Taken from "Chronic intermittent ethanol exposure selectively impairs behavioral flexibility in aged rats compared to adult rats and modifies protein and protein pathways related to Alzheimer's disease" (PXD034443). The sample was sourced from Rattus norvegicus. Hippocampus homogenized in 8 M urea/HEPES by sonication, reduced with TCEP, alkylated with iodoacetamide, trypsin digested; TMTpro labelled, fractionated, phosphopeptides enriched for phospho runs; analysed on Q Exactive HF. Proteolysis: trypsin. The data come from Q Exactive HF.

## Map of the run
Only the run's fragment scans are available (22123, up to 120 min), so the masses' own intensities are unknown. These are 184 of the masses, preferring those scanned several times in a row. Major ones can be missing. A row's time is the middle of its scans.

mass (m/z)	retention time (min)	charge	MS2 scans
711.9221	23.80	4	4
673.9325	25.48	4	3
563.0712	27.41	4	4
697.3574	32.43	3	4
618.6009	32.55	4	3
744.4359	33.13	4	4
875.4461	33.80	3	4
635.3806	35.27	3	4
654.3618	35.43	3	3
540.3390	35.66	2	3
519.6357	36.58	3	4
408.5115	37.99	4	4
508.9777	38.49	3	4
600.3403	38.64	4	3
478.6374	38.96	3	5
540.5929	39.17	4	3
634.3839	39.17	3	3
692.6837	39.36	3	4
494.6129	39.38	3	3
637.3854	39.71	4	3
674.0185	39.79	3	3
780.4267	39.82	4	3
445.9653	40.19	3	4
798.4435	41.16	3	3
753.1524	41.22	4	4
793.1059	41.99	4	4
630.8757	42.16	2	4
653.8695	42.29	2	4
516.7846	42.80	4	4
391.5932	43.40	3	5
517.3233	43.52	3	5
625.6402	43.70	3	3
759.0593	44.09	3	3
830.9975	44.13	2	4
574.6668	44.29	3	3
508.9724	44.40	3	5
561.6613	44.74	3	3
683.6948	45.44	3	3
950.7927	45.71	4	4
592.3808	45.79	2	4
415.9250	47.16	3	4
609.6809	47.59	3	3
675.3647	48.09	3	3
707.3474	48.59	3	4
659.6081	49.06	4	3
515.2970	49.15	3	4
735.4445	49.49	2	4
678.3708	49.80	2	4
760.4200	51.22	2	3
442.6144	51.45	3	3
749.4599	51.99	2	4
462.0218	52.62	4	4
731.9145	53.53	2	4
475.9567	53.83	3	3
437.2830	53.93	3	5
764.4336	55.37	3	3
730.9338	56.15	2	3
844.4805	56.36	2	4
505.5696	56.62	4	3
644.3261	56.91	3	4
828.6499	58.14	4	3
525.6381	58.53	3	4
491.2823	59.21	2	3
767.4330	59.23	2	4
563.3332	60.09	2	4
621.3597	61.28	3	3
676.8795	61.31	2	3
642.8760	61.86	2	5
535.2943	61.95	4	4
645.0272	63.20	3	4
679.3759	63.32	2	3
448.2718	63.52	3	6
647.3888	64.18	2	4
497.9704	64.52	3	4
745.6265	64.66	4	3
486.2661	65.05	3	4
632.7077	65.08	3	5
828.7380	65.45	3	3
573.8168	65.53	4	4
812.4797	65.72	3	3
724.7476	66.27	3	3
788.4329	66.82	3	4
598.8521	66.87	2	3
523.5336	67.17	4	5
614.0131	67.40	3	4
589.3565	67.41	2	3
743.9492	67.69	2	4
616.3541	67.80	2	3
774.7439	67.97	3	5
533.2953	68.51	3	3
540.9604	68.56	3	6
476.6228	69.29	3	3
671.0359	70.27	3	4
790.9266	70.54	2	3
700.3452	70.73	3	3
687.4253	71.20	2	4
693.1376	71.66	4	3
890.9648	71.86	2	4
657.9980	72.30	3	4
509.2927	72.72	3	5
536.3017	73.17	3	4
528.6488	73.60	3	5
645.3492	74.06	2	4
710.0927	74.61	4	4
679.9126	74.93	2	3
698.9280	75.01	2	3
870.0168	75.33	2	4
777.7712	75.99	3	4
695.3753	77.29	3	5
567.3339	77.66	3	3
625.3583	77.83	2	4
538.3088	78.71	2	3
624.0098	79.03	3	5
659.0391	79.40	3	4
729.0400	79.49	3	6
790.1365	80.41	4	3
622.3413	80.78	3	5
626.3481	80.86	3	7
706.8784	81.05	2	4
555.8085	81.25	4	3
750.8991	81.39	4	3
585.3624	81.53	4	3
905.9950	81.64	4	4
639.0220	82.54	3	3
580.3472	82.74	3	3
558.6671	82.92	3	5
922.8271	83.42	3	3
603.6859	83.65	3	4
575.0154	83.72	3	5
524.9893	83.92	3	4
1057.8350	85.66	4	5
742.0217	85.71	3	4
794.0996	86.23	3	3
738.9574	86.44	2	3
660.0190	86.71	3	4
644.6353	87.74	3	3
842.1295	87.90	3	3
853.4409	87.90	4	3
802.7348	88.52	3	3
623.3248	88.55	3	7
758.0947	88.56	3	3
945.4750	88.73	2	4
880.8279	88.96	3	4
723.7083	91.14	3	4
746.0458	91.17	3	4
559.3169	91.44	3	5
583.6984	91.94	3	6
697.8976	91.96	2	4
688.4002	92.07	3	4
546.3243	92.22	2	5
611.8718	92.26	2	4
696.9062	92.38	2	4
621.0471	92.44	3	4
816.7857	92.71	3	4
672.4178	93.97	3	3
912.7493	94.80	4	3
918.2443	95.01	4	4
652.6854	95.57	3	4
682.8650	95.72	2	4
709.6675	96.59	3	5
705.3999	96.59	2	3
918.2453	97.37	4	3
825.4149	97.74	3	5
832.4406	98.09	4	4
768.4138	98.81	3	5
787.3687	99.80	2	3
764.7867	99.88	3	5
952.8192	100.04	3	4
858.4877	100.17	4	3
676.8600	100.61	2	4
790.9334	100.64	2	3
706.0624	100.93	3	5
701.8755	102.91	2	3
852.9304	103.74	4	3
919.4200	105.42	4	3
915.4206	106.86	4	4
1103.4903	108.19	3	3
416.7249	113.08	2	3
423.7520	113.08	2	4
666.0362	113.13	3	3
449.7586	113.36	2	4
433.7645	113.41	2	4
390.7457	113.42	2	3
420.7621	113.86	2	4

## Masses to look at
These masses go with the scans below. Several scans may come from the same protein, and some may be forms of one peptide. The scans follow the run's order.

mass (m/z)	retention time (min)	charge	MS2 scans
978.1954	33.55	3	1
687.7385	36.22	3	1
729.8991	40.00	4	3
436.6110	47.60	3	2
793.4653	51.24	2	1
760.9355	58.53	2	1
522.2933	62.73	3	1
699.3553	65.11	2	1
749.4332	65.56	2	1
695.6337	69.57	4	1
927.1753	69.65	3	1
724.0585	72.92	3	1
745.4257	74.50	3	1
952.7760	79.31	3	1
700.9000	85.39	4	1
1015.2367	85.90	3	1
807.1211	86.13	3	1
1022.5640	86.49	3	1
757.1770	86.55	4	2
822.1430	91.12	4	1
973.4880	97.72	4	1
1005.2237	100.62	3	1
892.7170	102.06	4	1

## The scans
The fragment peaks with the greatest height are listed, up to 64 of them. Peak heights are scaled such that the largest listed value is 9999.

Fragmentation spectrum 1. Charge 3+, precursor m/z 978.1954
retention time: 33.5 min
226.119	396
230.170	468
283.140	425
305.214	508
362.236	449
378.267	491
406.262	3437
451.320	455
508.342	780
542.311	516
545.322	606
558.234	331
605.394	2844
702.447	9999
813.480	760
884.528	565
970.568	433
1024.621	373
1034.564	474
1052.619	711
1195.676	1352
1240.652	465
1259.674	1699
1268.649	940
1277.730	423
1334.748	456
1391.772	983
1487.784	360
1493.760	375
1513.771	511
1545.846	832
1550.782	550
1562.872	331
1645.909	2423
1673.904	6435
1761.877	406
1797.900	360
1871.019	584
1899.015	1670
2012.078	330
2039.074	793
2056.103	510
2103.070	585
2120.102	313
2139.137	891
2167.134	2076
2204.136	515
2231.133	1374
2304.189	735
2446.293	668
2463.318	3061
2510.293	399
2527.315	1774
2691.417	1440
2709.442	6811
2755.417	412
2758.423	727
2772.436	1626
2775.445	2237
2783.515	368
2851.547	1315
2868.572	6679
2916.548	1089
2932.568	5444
Candidate: [+304.2071]-TPPQRPAPQGGPGQPQGM[+15.9949]QPPGK[+304.2071] (99%)
Source protein: Synapsin-2 (Syn2, Q63537)
Fragment ions: y1 at 451.320, y2 at 508.342, y3 at 605.394, y4 at 702.447, y7 at 1034.564, y9 at 1259.674, y22 at 2527.315, b1 at 406.262, b5 at 884.528, b7 at 1052.619, b9 at 1277.730, b10 at 1334.748, b11 at 1391.772, b13 at 1545.846, b14 at 1673.904, b16 at 1899.015, b18 at 2103.070, b19 at 2231.133, y5-NH3 at 813.480, y7-CH4SO at 970.568, y9-CH4SO at 1195.676, y22-CH4SO at 2463.318, y22-NH3 at 2510.293, b18-CH4SO at 2039.074, b19-CH4SO at 2167.134, a1 at 378.267, a7 at 1024.621, a14 at 1645.909, a16 at 1871.019, precursor at 2932.568, internal PQ at 226.119, internal PQG at 283.140, internal PQGM[+15.9949]Q at 558.234, intact tag at 305.214

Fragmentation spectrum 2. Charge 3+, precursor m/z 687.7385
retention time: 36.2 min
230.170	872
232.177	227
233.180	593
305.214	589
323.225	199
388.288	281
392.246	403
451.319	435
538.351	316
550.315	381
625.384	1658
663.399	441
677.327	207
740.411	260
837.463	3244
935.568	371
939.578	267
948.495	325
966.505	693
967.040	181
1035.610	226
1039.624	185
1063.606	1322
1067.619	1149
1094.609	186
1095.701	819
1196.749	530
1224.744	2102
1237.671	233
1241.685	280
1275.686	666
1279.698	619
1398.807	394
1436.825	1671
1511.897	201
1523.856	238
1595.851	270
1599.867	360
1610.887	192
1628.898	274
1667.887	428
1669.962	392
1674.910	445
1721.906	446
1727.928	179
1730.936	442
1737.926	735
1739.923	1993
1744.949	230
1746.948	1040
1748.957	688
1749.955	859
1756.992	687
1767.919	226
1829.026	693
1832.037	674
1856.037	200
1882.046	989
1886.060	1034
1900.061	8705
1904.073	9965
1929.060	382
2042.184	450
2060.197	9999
Candidate: [+304.2071]-SGTLK[+304.2071]EPDSSK[+304.2071] (99%)
Source protein: Synapsin-2 (Syn2, Q63537)
Fragment ions: y1 at 451.319, y2 at 538.351, y3 at 625.384, y4 at 740.411, y5 at 837.463, y6 at 966.505, y7 at 1398.807, y8 at 1511.897, y10 at 1669.962, b1 at 392.246, b3 at 550.315, b4 at 663.399, b5 at 1095.701, b6 at 1224.744, b8 at 1436.825, b9 at 1523.856, b10 at 1610.887, y6-H2O at 948.495, a6 at 1196.749, intact tag at 305.214

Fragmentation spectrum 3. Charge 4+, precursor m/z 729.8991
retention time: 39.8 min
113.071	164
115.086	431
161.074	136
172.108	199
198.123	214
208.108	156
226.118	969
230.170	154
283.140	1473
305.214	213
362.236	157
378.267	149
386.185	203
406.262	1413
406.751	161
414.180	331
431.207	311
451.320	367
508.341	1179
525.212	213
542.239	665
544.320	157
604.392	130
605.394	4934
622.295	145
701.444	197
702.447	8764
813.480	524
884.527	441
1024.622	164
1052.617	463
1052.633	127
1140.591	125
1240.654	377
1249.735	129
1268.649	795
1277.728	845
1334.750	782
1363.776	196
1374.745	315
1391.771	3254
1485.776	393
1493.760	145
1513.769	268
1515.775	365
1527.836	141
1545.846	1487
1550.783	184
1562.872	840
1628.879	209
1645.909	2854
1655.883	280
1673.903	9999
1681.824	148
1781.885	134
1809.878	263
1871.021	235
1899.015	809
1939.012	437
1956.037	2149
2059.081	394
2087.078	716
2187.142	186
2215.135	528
Compared with scan 1, this peptide measures about 16.00 Da lighter. The peaks in common include that scan's b11, b13, b14, b16, y1, y2, y3 and y4. Shifted by that mass: scan 1's b18 to 2087.078, b19 to 2215.135.
Candidate: [+304.2071]-TPPQRPAPQGGPGQPQGMQPPGK[+304.2071] (99%)
Source protein: Synapsin-2 (Syn2, Q63537)
Fragment ions: y1 at 451.320, y2 at 508.341, y3 at 605.394, y4 at 702.447, b1 at 406.262, b5 at 884.527, b7 at 1052.617, b9 at 1277.728, b10 at 1334.750, b11 at 1391.771, b13 at 1545.846, b14 at 1673.903, b16 at 1899.015, b17 at 1956.037, b18 at 2087.078, b19 at 2215.135, y5-NH3 at 813.480, b11-NH3 at 1374.745, b13-H2O at 1527.836, b14-H2O at 1655.883, b17-NH3 at 1939.012, a1 at 378.267, a7 at 1024.622, a9 at 1249.735, a11 at 1363.776, a14 at 1645.909, a16 at 1871.021, a18 at 2059.081, a19 at 2187.142, internal PQ-CO at 198.123, internal PQ at 226.118, internal PQG at 283.140, internal PQGM at 414.180, internal PQGMQ at 542.239, intact tag at 305.214

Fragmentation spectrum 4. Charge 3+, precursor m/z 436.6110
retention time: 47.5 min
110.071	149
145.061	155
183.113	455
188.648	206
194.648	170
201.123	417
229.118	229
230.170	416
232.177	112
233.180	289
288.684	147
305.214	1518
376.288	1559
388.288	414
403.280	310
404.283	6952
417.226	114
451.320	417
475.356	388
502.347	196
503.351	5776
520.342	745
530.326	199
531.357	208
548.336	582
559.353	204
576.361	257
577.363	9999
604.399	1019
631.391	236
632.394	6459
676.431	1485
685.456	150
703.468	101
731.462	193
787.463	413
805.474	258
Candidate: [+304.2071]-VVEVGS[-18.0106]K[+304.2071] (90%)
Source protein: Pyruvate kinase PKM (Pkm, P11980)
Fragment ions: y1 at 451.320, y2 at 520.342, y3 at 577.363, y4 at 676.431, y5 at 805.474, b1 at 404.283, b2 at 503.351, b3 at 632.394, b4 at 731.462, y3-H2O at 559.353, y5-H2O at 787.463, a1 at 376.288, a2 at 475.356, a3 at 604.399, a4 at 703.468, internal VE-CO at 201.123, internal VE at 229.118, intact tag at 305.214

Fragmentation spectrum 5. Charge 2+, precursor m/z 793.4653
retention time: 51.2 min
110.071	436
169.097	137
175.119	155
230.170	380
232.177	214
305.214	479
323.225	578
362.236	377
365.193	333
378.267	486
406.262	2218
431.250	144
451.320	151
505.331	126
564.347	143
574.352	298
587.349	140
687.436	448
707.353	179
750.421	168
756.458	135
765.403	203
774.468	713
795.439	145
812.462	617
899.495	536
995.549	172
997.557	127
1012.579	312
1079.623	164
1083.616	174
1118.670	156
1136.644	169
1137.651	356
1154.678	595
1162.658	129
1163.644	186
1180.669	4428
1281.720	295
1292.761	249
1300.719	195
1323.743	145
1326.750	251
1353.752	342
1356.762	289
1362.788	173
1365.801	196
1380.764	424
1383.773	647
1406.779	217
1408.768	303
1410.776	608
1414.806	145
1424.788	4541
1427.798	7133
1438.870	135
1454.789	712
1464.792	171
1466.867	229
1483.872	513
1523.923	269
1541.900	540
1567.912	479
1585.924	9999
Candidate: [+304.2071]-TPALSPQRPLTT (99%)
Source protein: Synapsin-2 (Syn2, Q63537)
Fragment ions: y4 at 431.250, y5 at 587.349, y7 at 812.462, y8 at 899.495, y9 at 1012.579, y10 at 1083.616, y11 at 1180.669, b1 at 406.262, b3 at 574.352, b4 at 687.436, b5 at 774.468, b11 at 1466.867, y7-NH3 at 795.439, y9-NH3 at 995.549, y11-H2O at 1162.658, y11-NH3 at 1163.644, b5-H2O at 756.458, a1 at 378.267, a11 at 1438.870, precursor at 1585.924, intact tag at 305.214

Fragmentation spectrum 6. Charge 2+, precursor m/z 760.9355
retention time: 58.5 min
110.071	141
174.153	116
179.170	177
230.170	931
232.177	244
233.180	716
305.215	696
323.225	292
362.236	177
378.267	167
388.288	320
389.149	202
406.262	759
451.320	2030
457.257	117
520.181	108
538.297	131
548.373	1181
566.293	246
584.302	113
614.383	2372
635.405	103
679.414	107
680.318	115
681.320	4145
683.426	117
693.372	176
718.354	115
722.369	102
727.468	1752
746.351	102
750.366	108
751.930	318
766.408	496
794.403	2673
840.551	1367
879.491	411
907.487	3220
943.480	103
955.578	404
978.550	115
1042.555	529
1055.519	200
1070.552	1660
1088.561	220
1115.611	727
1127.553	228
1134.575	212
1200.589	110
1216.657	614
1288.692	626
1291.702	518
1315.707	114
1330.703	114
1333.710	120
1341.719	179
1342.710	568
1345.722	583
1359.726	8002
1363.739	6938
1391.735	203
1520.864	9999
Candidate: [+304.2071]-TC[+57.0215]DILYK[+304.2071] (99%)
Source protein: Sphingosine 1-phosphate receptor 1 (S1pr1, P48303)
Fragment ions: y1 at 451.320, y2 at 614.383, y3 at 727.468, y4 at 840.551, y5 at 955.578, y6 at 1115.611, b1 at 406.262, b2 at 566.293, b3 at 681.320, b4 at 794.403, b5 at 907.487, b6 at 1070.552, a1 at 378.267, a2 at 538.297, a4 at 766.408, a5 at 879.491, a6 at 1042.555, precursor-H2O++ at 751.930, precursor at 1520.864, internal C[+57.0215]DI at 389.149, intact tag at 305.215

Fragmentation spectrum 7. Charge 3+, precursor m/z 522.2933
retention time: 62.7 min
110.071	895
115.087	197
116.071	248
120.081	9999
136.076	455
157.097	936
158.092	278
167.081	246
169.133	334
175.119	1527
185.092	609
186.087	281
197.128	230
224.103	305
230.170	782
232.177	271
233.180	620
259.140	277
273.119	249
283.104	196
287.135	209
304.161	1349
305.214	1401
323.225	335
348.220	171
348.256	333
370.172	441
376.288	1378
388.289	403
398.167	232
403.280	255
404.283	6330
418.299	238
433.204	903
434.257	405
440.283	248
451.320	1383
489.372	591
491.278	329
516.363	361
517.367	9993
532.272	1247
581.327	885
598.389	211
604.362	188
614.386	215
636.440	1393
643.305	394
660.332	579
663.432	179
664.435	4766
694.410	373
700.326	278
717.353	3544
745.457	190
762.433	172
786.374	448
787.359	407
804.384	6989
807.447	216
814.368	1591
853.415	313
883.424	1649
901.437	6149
Candidate: [+304.2071]-VLFPSGQVEER (99%)
Source protein: Similar to putative RNA methyltransferase (Predicted) (Mrm3, A6HGV3)
Fragment ions: y1 at 175.119, y2 at 304.161, y3 at 433.204, y4 at 532.272, y5 at 660.332, y6 at 717.353, y7 at 804.384, y8 at 901.437, b1 at 404.283, b2 at 517.367, b3 at 664.435, y1-NH3 at 158.092, y2-NH3 at 287.135, y5-NH3 at 643.305, y6-NH3 at 700.326, y7-H2O at 786.374, y7-NH3 at 787.359, y8-H2O at 883.424, a1 at 376.288, a2 at 489.372, a3 at 636.440, internal PS-CO at 157.097, internal PS-H2O at 167.081, internal PS at 185.092, internal GQ at 186.087, internal SGQ at 273.119, internal PSGQ at 370.172, immonium F at 120.081, intact tag at 305.214

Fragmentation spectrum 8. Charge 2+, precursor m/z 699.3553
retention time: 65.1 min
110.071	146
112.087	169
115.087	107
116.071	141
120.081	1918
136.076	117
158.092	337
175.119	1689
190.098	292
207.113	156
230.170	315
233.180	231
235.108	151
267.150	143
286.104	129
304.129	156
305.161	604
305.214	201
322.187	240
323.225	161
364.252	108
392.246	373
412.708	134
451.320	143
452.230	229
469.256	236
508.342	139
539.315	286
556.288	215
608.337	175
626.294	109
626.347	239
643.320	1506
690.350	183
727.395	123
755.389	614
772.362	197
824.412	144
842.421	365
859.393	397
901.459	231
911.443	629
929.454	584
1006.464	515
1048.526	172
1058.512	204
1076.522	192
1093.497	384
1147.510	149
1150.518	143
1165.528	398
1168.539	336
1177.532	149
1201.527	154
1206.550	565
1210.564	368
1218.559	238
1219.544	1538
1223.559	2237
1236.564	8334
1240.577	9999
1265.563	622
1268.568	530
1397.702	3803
Candidate: [+304.2071]-SFSESSFFR (99%)
Source protein: Synapsin-2 (Syn2, Q63537)
Fragment ions: y1 at 175.119, y2 at 322.187, y3 at 469.256, y4 at 556.288, y5 at 643.320, y6 at 772.362, y7 at 859.393, y8 at 1006.464, b1 at 392.246, b2 at 539.315, b3 at 626.347, b4 at 755.389, b5 at 842.421, b6 at 929.454, b7 at 1076.522, y1-NH3 at 158.092, y2-NH3 at 305.161, y3-NH3 at 452.230, y5-NH3 at 626.294, b3-H2O at 608.337, b5-H2O at 824.412, b6-H2O at 911.443, b7-H2O at 1058.512, a1 at 364.252, a4 at 727.395, a6 at 901.459, a7 at 1048.526, precursor-H2O++ at 690.350, precursor at 1397.702, immonium R-NH3 at 112.087, immonium F at 120.081, intact tag at 305.214

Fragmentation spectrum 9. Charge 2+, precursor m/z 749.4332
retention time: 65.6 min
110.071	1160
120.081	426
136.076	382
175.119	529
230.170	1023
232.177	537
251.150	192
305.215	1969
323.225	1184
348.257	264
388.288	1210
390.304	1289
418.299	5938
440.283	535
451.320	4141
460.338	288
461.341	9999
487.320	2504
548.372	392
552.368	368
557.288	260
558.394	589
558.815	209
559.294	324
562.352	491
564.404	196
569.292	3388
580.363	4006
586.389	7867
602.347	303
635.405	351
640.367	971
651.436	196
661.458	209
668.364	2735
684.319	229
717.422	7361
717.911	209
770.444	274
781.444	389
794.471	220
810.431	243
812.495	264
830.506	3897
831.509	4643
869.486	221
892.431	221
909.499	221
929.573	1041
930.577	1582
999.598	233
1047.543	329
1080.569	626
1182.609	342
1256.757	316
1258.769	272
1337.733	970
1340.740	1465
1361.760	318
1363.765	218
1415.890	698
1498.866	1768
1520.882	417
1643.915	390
Candidate: [+304.2071]-LC[+47.9847]VLHEK[+304.2071] (90%)
Source protein: Albumin (Alb, P02770)
Fragment ions: y1 at 451.320, y2 at 580.363, y3 at 717.422, y4 at 830.506, y5 at 929.573, y6 at 1080.569, b1 at 418.299, b2 at 569.292, b3 at 668.364, b4 at 781.444, b6 at 1047.543, y2-H2O at 562.352, y4-H2O at 812.495, a1 at 390.304, a3 at 640.367, internal LH at 251.150, immonium H at 110.071, intact tag at 305.215

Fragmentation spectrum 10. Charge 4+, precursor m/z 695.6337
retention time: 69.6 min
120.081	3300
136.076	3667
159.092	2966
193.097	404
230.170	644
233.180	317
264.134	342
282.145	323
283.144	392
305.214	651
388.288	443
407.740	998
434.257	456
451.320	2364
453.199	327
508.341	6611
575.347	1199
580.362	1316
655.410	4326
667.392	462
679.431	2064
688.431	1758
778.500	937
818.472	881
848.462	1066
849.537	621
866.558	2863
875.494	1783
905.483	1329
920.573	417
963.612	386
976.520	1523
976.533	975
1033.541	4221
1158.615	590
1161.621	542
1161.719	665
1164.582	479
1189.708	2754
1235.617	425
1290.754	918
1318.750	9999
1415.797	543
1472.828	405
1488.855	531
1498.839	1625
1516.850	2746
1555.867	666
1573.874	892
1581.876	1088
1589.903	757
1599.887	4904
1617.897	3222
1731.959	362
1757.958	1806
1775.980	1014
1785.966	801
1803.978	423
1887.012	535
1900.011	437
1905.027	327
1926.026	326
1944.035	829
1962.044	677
Candidate: [+304.2071]-EK[+304.2071]PPEEPTTWTGYFGK[+304.2071] (99%)
Source protein: WD repeat domain phosphoinositide-interacting protein 2 (Wipi2, Q6AY57)
Fragment ions: y1 at 451.320, y2 at 508.341, y3 at 655.410, y4 at 818.472, y5 at 875.494, y6 at 976.533, b1 at 434.257, b2 at 866.558, b3 at 963.612, b5 at 1189.708, b6 at 1318.750, b7 at 1415.797, b8 at 1516.850, b9 at 1617.897, b10 at 1803.978, b11 at 1905.027, b12 at 1962.044, b2-NH3 at 849.537, b8-H2O at 1498.839, b9-H2O at 1599.887, b10-H2O at 1785.966, b11-H2O at 1887.012, b12-H2O at 1944.035, a5 at 1161.719, a6 at 1290.754, a8 at 1488.855, a9 at 1589.903, a10 at 1775.980, internal PPEE at 453.199, immonium F at 120.081, immonium Y at 136.076, immonium W at 159.092, intact tag at 305.214

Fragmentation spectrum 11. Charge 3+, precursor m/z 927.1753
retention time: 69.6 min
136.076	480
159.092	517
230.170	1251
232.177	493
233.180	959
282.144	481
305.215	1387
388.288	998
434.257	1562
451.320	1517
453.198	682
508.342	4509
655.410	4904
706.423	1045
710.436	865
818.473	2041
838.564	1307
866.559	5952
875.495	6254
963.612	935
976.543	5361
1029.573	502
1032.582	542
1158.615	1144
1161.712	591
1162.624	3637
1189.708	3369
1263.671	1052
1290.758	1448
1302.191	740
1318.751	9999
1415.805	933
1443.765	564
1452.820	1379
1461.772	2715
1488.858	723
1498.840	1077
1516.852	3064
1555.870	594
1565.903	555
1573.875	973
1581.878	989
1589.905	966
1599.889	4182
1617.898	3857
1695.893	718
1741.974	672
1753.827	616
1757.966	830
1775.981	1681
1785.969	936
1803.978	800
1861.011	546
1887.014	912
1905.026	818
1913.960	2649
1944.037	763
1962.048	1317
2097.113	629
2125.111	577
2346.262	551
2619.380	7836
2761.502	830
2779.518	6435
Same neutral mass as scan 10, at another charge and at about the same time. Recurring here: scan 10's b11, b12, y1, y2, y3, y4, y5 and y6.
Candidate: [+304.2071]-EK[+304.2071]PPEEPTTWTGYFGK[+304.2071] (99%)
Source protein: WD repeat domain phosphoinositide-interacting protein 2 (Wipi2, Q6AY57)
Fragment ions: y1 at 451.320, y2 at 508.342, y3 at 655.410, y4 at 818.473, y5 at 875.495, y6 at 976.543, y7 at 1162.624, y8 at 1263.671, y10 at 1461.772, y14 at 1913.960, y15 at 2346.262, b1 at 434.257, b2 at 866.559, b3 at 963.612, b5 at 1189.708, b6 at 1318.751, b7 at 1415.805, b8 at 1516.852, b9 at 1617.898, b10 at 1803.978, b11 at 1905.026, b12 at 1962.048, b13 at 2125.111, y10-H2O at 1443.765, b8-H2O at 1498.840, b9-H2O at 1599.889, b10-H2O at 1785.969, b11-H2O at 1887.014, b12-H2O at 1944.037, a2 at 838.564, a5 at 1161.712, a6 at 1290.758, a8 at 1488.858, a9 at 1589.905, a10 at 1775.981, a13 at 2097.113, precursor at 2779.518, internal PPEE at 453.198, immonium Y at 136.076, immonium W at 159.092, intact tag at 305.215

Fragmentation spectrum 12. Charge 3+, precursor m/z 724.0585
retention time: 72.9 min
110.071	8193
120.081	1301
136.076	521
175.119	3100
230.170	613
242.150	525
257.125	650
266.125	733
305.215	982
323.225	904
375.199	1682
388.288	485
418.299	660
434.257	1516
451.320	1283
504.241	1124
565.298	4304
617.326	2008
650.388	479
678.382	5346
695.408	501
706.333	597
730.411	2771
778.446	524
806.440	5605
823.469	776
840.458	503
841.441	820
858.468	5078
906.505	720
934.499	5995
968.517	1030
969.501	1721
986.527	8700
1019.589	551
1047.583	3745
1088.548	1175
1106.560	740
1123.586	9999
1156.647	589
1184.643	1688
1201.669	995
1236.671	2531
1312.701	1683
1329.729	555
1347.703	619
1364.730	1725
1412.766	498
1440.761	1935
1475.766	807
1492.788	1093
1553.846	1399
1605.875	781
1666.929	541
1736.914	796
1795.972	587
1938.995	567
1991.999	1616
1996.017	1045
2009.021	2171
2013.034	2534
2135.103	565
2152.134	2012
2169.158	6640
Candidate: [+304.2071]-EMLQQLHQQLLEAER (99%)
Source protein: LisH domain-containing protein ARMC9 (Armc9, A1A5P5)
Fragment ions: y1 at 175.119, y3 at 375.199, y4 at 504.241, y5 at 617.326, y6 at 730.411, y7 at 858.468, y8 at 986.527, y9 at 1123.586, y10 at 1236.671, y11 at 1364.730, y12 at 1492.788, y13 at 1605.875, y14 at 1736.914, b1 at 434.257, b2 at 565.298, b3 at 678.382, b4 at 806.440, b5 at 934.499, b6 at 1047.583, b7 at 1184.643, b8 at 1312.701, b9 at 1440.761, b10 at 1553.846, b11 at 1666.929, b12 at 1795.972, y7-H2O at 840.458, y7-NH3 at 841.441, y8-H2O at 968.517, y8-NH3 at 969.501, y9-NH3 at 1106.560, y11-NH3 at 1347.703, y12-NH3 at 1475.766, a3 at 650.388, a4 at 778.446, a5 at 906.505, a6 at 1019.589, a7 at 1156.647, a9 at 1412.766, internal LQ at 242.150, internal QQ at 257.125, internal HQ at 266.125, immonium H at 110.071, intact tag at 305.215

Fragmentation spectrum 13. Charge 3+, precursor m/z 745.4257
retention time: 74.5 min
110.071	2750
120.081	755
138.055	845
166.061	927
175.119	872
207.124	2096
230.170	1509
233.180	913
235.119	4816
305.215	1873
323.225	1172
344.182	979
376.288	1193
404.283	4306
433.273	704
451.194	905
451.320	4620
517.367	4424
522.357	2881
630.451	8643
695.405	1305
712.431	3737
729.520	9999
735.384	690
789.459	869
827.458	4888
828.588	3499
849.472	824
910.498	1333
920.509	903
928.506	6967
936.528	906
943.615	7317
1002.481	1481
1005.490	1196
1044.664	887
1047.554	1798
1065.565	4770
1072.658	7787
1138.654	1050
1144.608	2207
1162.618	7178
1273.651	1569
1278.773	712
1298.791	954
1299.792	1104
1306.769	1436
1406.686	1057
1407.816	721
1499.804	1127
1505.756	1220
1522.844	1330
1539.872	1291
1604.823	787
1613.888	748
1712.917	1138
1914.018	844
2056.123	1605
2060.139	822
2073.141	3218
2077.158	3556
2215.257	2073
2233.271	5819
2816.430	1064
Candidate: [+304.2071]-VLLVVDEPHTDW[+3.9949]AK[+304.2071] (90%)
Source protein: Synapsin-2 (Syn2, Q63537)
Fragment ions: y1 at 451.320, y2 at 522.357, y3 at 712.431, y4 at 827.458, y5 at 928.506, y6 at 1065.565, y7 at 1162.618, y9 at 1406.686, y10 at 1505.756, y11 at 1604.823, b1 at 404.283, b2 at 517.367, b3 at 630.451, b4 at 729.520, b5 at 828.588, b6 at 943.615, b7 at 1072.658, b9 at 1306.769, b10 at 1407.816, b11 at 1522.844, b12 at 1712.917, y3-NH3 at 695.405, y5-H2O at 910.498, y6-H2O at 1047.554, y7-H2O at 1144.608, y8-H2O at 1273.651, a1 at 376.288, a7 at 1044.664, a9 at 1278.773, internal PH-CO at 207.124, internal PH at 235.119, internal PHTD at 451.194, immonium H at 110.071, intact tag at 305.215

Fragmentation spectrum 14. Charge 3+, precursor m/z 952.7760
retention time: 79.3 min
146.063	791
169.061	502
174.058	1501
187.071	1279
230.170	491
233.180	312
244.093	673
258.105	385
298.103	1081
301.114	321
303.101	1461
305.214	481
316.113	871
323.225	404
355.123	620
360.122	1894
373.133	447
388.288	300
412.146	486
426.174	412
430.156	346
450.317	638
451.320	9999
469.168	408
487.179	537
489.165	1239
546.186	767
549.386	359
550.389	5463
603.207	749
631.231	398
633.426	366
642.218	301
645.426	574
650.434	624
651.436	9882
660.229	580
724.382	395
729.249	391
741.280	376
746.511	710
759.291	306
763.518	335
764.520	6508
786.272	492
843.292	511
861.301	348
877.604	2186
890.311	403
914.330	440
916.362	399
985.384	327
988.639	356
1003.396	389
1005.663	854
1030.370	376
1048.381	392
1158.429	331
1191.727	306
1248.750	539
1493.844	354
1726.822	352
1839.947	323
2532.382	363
Candidate: [+42.0106]-MEGEGGGSGGAGTSGDSGDGGEQLLTVK[+304.2071] (99%)
Source protein: Ribosomal protein S6 kinase (Rps6ka5, D3ZY17)
Fragment ions: y1 at 451.320, y2 at 550.389, y3 at 651.436, y4 at 764.520, y5 at 877.604, y6 at 1005.663, y8 at 1191.727, y9 at 1248.750, b1 at 174.058, b2 at 303.101, b3 at 360.122, b4 at 489.165, b5 at 546.186, b6 at 603.207, b7 at 660.229, b10 at 861.301, y3-H2O at 633.426, y4-H2O at 746.511, y6-NH3 at 988.639, b7-H2O at 642.218, b8-H2O at 729.249, b9-H2O at 786.272, b10-H2O at 843.292, b11-H2O at 914.330, a1 at 146.063, internal EG-H2O at 169.061, internal EG at 187.071, internal GEG at 244.093, internal EGE-H2O at 298.103, internal GEGG at 301.114, internal EGE at 316.113, internal EGEG at 373.133, intact tag at 305.214

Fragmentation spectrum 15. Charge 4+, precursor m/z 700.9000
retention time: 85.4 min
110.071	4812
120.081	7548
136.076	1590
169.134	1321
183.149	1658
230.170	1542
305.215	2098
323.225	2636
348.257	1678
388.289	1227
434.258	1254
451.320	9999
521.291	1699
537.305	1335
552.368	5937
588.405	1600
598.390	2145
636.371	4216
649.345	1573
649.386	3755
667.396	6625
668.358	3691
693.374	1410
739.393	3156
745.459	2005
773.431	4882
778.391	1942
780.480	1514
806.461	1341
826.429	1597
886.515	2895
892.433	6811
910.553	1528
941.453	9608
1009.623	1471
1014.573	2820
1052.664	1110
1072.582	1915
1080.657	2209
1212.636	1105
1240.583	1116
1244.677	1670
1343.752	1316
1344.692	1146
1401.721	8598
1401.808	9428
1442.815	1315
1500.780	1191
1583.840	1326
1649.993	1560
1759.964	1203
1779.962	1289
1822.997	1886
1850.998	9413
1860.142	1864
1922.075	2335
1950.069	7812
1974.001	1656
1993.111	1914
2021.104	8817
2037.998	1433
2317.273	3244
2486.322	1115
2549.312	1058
Candidate: [+304.2071]-ESFASDPILYRPVAVALDTK[+304.2071] (99%)
Source protein: Pyruvate kinase PKM (Pkm, P11980)
Fragment ions: y1 at 451.320, y2 at 552.368, y3 at 667.396, y4 at 780.480, y12 at 1649.993, y14 at 1860.142, b1 at 434.258, b2 at 521.291, b3 at 668.358, b4 at 739.393, b5 at 826.429, b6 at 941.453, b11 at 1583.840, b13 at 1779.962, b14 at 1850.998, b15 at 1950.069, b16 at 2021.104, y3-H2O at 649.386, a14 at 1822.997, a15 at 1922.075, a16 at 1993.111, immonium F at 120.081, immonium Y at 136.076, intact tag at 305.215

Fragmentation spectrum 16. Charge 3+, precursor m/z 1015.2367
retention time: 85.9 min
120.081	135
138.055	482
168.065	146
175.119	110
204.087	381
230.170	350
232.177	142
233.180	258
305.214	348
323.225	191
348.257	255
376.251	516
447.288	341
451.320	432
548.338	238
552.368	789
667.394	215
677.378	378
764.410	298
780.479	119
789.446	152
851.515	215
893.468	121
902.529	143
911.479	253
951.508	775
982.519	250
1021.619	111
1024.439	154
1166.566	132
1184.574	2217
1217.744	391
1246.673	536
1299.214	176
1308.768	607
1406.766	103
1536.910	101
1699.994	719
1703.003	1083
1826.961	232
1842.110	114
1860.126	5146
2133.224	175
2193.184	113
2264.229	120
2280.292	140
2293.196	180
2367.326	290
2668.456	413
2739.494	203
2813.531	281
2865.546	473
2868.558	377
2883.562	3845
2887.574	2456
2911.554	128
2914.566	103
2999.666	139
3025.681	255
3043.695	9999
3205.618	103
Compared with scan 15, the neutral mass is about 243.12 Da heavier. Shared peaks include that scan's y1, y2, y3, y4 and y14. Moved by the same mass: scan 15's b1 to 677.378 (b4 here), b2 to 764.410 (b5 here), b3 to 911.479 (b6 here), b4 to 982.519 (b7 here), b6 to 1184.574 (b9 here).
Candidate: [+304.2071]-AATESFASDPILYRPVAVALDTK[+304.2071] (99%)
Source protein: Pyruvate kinase PKM (Pkm, P11980)
Fragment ions: y1 at 451.320, y2 at 552.368, y3 at 667.394, y4 at 780.479, y5 at 851.515, y7 at 1021.619, y9 at 1217.744, y11 at 1536.910, y14 at 1860.126, y17 at 2133.224, y18 at 2280.292, y19 at 2367.326, y21++ at 1299.214, y22 at 2668.456, b1 at 376.251, b2 at 447.288, b3 at 548.338, b4 at 677.378, b5 at 764.410, b6 at 911.479, b7 at 982.519, b9 at 1184.574, b14 at 1826.961, b18 at 2193.184, b19 at 2264.229, b21++ at 1246.673, y14-H2O at 1842.110, b6-H2O at 893.468, b9-H2O at 1166.566, a1 at 348.257, precursor at 3043.695, immonium F at 120.081, intact tag at 305.214

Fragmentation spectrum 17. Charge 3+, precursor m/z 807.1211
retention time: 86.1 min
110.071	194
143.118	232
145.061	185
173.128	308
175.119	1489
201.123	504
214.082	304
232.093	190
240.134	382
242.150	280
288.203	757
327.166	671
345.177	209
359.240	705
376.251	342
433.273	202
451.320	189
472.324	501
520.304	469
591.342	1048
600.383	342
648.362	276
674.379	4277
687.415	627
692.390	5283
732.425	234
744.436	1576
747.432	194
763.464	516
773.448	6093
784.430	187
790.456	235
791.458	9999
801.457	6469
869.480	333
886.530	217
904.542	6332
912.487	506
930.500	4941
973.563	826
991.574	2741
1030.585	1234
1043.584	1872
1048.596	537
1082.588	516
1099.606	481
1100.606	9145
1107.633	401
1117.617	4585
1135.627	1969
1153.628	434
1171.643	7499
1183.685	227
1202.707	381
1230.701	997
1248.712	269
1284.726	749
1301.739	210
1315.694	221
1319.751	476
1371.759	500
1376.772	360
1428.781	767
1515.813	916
Candidate: [+304.2071]-AGSATVLSGSIAGLEGGSQLALR (99%)
Source protein: Unconventional myosin-XVIIIa (Myo18a, A0A8I6A163)
Fragment ions: y1 at 175.119, y2 at 288.203, y3 at 359.240, y4 at 472.324, y5 at 600.383, y6 at 687.415, y7 at 744.436, y8 at 801.457, y9 at 930.500, y10 at 1043.584, y11 at 1100.606, y12 at 1171.643, y13 at 1284.726, y14 at 1371.759, y15 at 1428.781, y16 at 1515.813, b1 at 376.251, b2 at 433.273, b3 at 520.304, b4 at 591.342, b5 at 692.390, b6 at 791.458, b7 at 904.542, b8 at 991.574, b9 at 1048.596, b10 at 1135.627, b11 at 1248.712, b12 at 1319.751, b13 at 1376.772, y8-NH3 at 784.430, y9-H2O at 912.487, y11-H2O at 1082.588, y12-H2O at 1153.628, b5-H2O at 674.379, b6-H2O at 773.448, b7-H2O at 886.530, b8-H2O at 973.563, b9-H2O at 1030.585, b10-H2O at 1117.617, b11-H2O at 1230.701, b12-H2O at 1301.739, a6 at 763.464, a10 at 1107.633, internal GS at 145.061, internal TV-CO at 173.128, internal TV at 201.123, internal SGS-H2O at 214.082, internal SGS at 232.093, internal QL at 242.150, internal LSGS at 345.177

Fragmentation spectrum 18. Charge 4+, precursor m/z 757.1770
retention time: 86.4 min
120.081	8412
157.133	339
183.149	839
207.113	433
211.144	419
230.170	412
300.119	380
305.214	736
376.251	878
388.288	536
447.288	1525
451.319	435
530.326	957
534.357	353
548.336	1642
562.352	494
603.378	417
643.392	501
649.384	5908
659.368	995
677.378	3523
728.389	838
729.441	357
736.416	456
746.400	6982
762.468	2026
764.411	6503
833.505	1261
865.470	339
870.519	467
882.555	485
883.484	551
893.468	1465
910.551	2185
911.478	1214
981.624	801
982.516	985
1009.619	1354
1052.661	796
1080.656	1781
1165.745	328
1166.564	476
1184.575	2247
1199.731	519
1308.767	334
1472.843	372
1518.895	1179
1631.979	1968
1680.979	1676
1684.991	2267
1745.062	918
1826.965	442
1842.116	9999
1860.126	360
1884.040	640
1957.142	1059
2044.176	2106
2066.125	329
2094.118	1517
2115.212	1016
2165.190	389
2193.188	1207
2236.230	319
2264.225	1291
Candidate: [+304.2071]-AATESFASDPILYRPVAVALDT[-18.0106]K[+304.2071] (50%) / [+304.2071]-AATESFASDPILYRPVAVALD[-18.0106]TK[+304.2071] (40%)
Source protein: Pyruvate kinase PKM (Pkm, P11980)
Fragment ions for the first candidate: y1 at 451.319, y2 at 534.357, y3 at 649.384, y4 at 762.468, y5 at 833.505, y9 at 1199.731, y11 at 1518.895, y12 at 1631.979, y13 at 1745.062, y14 at 1842.116, y15 at 1957.142, y16 at 2044.176, y17 at 2115.212, b1 at 376.251, b2 at 447.288, b3 at 548.336, b4 at 677.378, b5 at 764.411, b6 at 911.478, b7 at 982.516, b9 at 1184.575, b14 at 1826.965, b17 at 2094.118, b18 at 2193.188, b19 at 2264.225, b3-H2O at 530.326, b4-H2O at 659.368, b5-H2O at 746.400, b6-H2O at 893.468, b9-H2O at 1166.564, a5 at 736.416, a6 at 883.484, a17 at 2066.125, a18 at 2165.190, a19 at 2236.230, internal PI-CO at 183.149, internal PI at 211.144, internal SDP at 300.119, internal PILYR at 643.392, immonium F at 120.081, intact tag at 305.214

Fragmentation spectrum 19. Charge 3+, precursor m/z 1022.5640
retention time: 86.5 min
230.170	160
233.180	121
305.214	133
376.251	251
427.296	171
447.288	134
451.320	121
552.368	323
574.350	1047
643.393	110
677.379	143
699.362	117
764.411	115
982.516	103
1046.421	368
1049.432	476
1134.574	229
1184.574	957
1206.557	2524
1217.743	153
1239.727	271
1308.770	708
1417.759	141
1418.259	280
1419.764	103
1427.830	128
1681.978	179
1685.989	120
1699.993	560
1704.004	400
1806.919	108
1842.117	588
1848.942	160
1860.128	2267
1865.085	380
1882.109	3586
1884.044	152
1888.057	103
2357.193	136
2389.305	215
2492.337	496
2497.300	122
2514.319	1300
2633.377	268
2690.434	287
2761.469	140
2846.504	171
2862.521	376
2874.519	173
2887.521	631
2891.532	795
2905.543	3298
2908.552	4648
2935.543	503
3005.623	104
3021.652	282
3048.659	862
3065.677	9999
Candidate: [+304.2071]-AATESFASDPILYRPVAVALDTK[+304.2071] and a sodium ion in place of a proton (+21.982 Da), position not fixed by the fragments (40%)
Source protein: Pyruvate kinase PKM (Pkm, P11980), if the peptide is right
Fragment ions: y1 at 451.320, y2 at 552.368, y9 at 1217.743, y14 at 1860.128, y19 at 2389.305, y22 at 2690.434, b1 at 376.251, b2 at 447.288, b4 at 677.379, b5 at 764.411, b7 at 982.516, b9 at 1206.557, b14 at 1848.942, b21 at 2514.319, y14-H2O at 1842.117, b21-NH3 at 2497.300, precursor at 3065.677, internal PILYR at 643.393, intact tag at 305.214

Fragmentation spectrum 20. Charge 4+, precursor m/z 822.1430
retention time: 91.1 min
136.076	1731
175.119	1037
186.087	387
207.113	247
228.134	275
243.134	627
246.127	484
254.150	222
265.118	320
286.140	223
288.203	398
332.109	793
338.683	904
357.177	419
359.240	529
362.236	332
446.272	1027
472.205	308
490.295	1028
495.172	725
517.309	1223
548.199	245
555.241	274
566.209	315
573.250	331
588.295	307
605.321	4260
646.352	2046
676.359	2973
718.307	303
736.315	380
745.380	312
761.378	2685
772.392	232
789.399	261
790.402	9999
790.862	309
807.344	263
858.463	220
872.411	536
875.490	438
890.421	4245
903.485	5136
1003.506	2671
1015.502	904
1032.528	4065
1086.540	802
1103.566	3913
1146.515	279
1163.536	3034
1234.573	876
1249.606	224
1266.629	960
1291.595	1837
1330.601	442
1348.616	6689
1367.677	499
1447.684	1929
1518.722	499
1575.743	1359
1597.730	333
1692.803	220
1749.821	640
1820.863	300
Candidate: [+304.2071]-GQDANLEAYTDDLGAVGGAC[+57.0215]LEDEASALR (99%)
Source protein: WD repeat domain phosphoinositide-interacting protein 2 (Wipi2, Q6AY57)
Fragment ions: y1 at 175.119, y2 at 288.203, y3 at 359.240, y4 at 446.272, y5 at 517.309, y6 at 646.352, y7 at 761.378, y8 at 890.421, y9 at 1003.506, y10 at 1163.536, y11 at 1234.573, y12 at 1291.595, y13 at 1348.616, y14 at 1447.684, y15 at 1518.722, y16 at 1575.743, b1 at 362.236, b2 at 490.295, b3 at 605.321, b4 at 676.359, b5 at 790.402, b6 at 903.485, b7 at 1032.528, b8 at 1103.566, b9 at 1266.629, b10 at 1367.677, b12 at 1597.730, y8-H2O at 872.411, y10-NH3 at 1146.515, y13-H2O at 1330.601, b3-NH3 at 588.295, b5-H2O at 772.392, b7-NH3 at 1015.502, b8-NH3 at 1086.540, b9-NH3 at 1249.606, b13-H2O at 1692.803, b14-H2O at 1749.821, b15-H2O at 1820.863, a6 at 875.490, internal AN at 186.087, internal NL at 228.134, internal LE at 243.134, internal YT at 265.118, internal DLG at 286.140, internal TDD at 332.109, internal NLE at 357.177, internal YTDD at 495.172, immonium Y at 136.076

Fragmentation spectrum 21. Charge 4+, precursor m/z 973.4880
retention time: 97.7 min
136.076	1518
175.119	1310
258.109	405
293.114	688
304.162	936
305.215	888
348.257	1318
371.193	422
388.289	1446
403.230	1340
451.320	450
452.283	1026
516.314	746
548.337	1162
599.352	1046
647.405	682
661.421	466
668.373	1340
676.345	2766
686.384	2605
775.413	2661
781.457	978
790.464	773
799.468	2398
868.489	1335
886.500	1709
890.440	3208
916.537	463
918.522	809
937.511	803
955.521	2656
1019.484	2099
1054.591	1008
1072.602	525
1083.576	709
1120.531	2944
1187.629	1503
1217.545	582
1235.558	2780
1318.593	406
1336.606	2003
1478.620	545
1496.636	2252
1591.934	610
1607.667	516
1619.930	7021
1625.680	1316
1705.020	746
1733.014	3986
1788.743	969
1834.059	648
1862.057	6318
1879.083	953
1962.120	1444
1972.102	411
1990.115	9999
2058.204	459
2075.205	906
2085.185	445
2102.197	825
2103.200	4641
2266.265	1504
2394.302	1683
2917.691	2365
Candidate: [+304.2071]-FFSLSSVDK[+304.2071]LEQIYEC[+57.0215]TDTEDVC[+57.0215]IVER (99%)
Source protein: WD repeat domain phosphoinositide-interacting protein 2 (Wipi2, Q6AY57)
Fragment ions: y1 at 175.119, y2 at 304.162, y3 at 403.230, y4 at 516.314, y5 at 676.345, y6 at 775.413, y7 at 890.440, y8 at 1019.484, y9 at 1120.531, y10 at 1235.558, y11 at 1336.606, y12 at 1496.636, y13 at 1625.680, y14 at 1788.743, b1 at 452.283, b2 at 599.352, b3 at 686.384, b4 at 799.468, b5 at 886.500, b7 at 1072.602, b8 at 1187.629, b9 at 1619.930, b10 at 1733.014, b11 at 1862.057, b12 at 1990.115, b13 at 2103.200, b14 at 2266.265, y10-H2O at 1217.545, y11-H2O at 1318.593, y12-H2O at 1478.620, y13-H2O at 1607.667, b3-H2O at 668.373, b4-H2O at 781.457, b5-H2O at 868.489, b6-H2O at 955.521, b7-H2O at 1054.591, b12-H2O at 1972.102, b13-H2O at 2085.185, a9 at 1591.934, a10 at 1705.020, a11 at 1834.059, a12 at 1962.120, a13 at 2075.205, internal EQ at 258.109, internal YE at 293.114, internal LEQ at 371.193, internal DK[+304.2071] at 548.337, internal VDK[+304.2071] at 647.405, internal DK[+304.2071]L at 661.421, internal DK[+304.2071]LE at 790.464, immonium Y at 136.076, intact tag at 305.215

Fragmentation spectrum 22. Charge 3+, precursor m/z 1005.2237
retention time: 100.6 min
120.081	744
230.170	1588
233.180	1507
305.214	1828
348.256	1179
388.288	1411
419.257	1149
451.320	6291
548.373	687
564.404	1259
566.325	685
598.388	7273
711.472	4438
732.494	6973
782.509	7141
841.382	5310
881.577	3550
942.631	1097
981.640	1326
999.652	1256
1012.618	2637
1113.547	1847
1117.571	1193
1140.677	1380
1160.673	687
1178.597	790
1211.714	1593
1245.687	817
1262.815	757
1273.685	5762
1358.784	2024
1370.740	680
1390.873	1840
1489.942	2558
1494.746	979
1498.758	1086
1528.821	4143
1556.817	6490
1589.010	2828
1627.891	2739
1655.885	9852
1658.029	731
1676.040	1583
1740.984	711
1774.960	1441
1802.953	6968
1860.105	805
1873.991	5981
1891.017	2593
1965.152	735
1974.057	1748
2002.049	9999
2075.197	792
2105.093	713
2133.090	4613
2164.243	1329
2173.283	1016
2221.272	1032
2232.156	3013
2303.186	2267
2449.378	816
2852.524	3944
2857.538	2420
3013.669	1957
Candidate: [+304.2071]-NFC[+57.0215]DK[+304.2071]PWVFAQMVAIFK[+304.2071] (99%)
Source protein: Synapsin-2 (Syn2, Q63537)
Fragment ions: y1 at 451.320, y2 at 598.388, y3 at 711.472, y4 at 782.509, y5 at 881.577, y6 at 1012.618, y7 at 1140.677, y8 at 1211.714, y9 at 1358.784, y12 at 1740.984, y13 at 2173.283, b1 at 419.257, b2 at 566.325, b4 at 841.382, b5 at 1273.685, b6 at 1370.740, b7 at 1556.817, b8 at 1655.885, b9 at 1802.953, b10 at 1873.991, b11 at 2002.049, b12 at 2133.090, b13 at 2232.156, b14 at 2303.186, a5 at 1245.687, a7 at 1528.821, a8 at 1627.891, a9 at 1774.960, a11 at 1974.057, a12 at 2105.093, precursor at 3013.669, immonium F at 120.081, intact tag at 305.214

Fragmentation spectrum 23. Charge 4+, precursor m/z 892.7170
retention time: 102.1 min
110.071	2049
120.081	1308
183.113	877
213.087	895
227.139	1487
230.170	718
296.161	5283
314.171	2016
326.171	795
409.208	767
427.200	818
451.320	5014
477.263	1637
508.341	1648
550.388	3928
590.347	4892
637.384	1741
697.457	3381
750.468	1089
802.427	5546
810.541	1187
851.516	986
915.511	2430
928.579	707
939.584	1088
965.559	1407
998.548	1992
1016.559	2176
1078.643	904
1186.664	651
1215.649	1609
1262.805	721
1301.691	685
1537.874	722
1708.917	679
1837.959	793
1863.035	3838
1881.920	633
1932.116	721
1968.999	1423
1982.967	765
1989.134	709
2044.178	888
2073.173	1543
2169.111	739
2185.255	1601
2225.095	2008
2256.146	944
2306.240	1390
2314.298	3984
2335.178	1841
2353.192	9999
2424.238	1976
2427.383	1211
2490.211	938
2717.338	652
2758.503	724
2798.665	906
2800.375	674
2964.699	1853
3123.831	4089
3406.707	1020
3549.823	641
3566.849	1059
Candidate: no reliable match

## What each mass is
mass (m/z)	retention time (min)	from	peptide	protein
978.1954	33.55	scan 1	[+304.2071]-TPPQRPAPQGGPGQPQGM[+15.9949]QPPGK[+304.2071]	Syn2
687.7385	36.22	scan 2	[+304.2071]-SGTLK[+304.2071]EPDSSK[+304.2071]	Syn2
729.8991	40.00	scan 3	[+304.2071]-TPPQRPAPQGGPGQPQGMQPPGK[+304.2071]	Syn2
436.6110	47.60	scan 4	[+304.2071]-VVEVGS[-18.0106]K[+304.2071]	Pkm
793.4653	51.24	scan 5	[+304.2071]-TPALSPQRPLTT	Syn2
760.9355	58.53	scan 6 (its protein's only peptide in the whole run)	[+304.2071]-TC[+57.0215]DILYK[+304.2071]	S1pr1 (rests on one peptide)
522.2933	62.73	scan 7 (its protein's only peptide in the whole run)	[+304.2071]-VLFPSGQVEER	Mrm3 (rests on one peptide)
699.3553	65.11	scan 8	[+304.2071]-SFSESSFFR	Syn2
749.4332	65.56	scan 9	[+304.2071]-LC[+47.9847]VLHEK[+304.2071]	Alb
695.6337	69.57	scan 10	[+304.2071]-EK[+304.2071]PPEEPTTWTGYFGK[+304.2071]	Wipi2
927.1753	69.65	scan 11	[+304.2071]-EK[+304.2071]PPEEPTTWTGYFGK[+304.2071]	Wipi2
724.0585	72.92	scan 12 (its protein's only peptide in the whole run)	[+304.2071]-EMLQQLHQQLLEAER	Armc9 (rests on one peptide)
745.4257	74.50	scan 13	[+304.2071]-VLLVVDEPHTDW[+3.9949]AK[+304.2071]	Syn2
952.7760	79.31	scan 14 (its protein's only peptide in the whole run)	[+42.0106]-MEGEGGGSGGAGTSGDSGDGGEQLLTVK[+304.2071]	Rps6ka5 (rests on one peptide)
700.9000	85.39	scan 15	[+304.2071]-ESFASDPILYRPVAVALDTK[+304.2071]	Pkm
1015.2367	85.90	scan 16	[+304.2071]-AATESFASDPILYRPVAVALDTK[+304.2071]	Pkm
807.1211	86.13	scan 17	[+304.2071]-AGSATVLSGSIAGLEGGSQLALR	Myo18a
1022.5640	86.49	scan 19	[+304.2071]-AATESFASDPILYRPVAVALDTK[+304.2071] with a sodium ion in place of a proton (+21.982 Da); the site is not settled (only a guess)	Pkm, if the peptide is right
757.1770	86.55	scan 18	[+304.2071]-AATESFASDPILYRPVAVALDT[-18.0106]K[+304.2071] (site uncertain)	Pkm
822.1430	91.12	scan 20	[+304.2071]-GQDANLEAYTDDLGAVGGAC[+57.0215]LEDEASALR	Wipi2
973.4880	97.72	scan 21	[+304.2071]-FFSLSSVDK[+304.2071]LEQIYEC[+57.0215]TDTEDVC[+57.0215]IVER	Wipi2
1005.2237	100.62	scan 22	[+304.2071]-NFC[+57.0215]DK[+304.2071]PWVFAQMVAIFK[+304.2071]	Syn2
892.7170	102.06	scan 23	unknown	-

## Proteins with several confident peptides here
- Scans 1, 2, 3, 5, 8, 13 and 22: 6 peptides of Synapsin-2 (Syn2, Q63537). These scans cover residues 116-129, 222-238, 422-433, 438-471 and 552-560 of its 586 residues.
- Scans 4, 15, 16 and 18: 3 peptides of Pyruvate kinase PKM (Pkm, P11980). These scans cover residues 93-115 and 167-173 of its 531 residues. Scan 19 may belong here too.
- Scans 10, 11, 20 and 21: 3 peptides of WD repeat domain phosphoinositide-interacting protein 2 (Wipi2, Q6AY57). These scans cover residues 37-63, 264-279 and 402-430 of its 445 residues.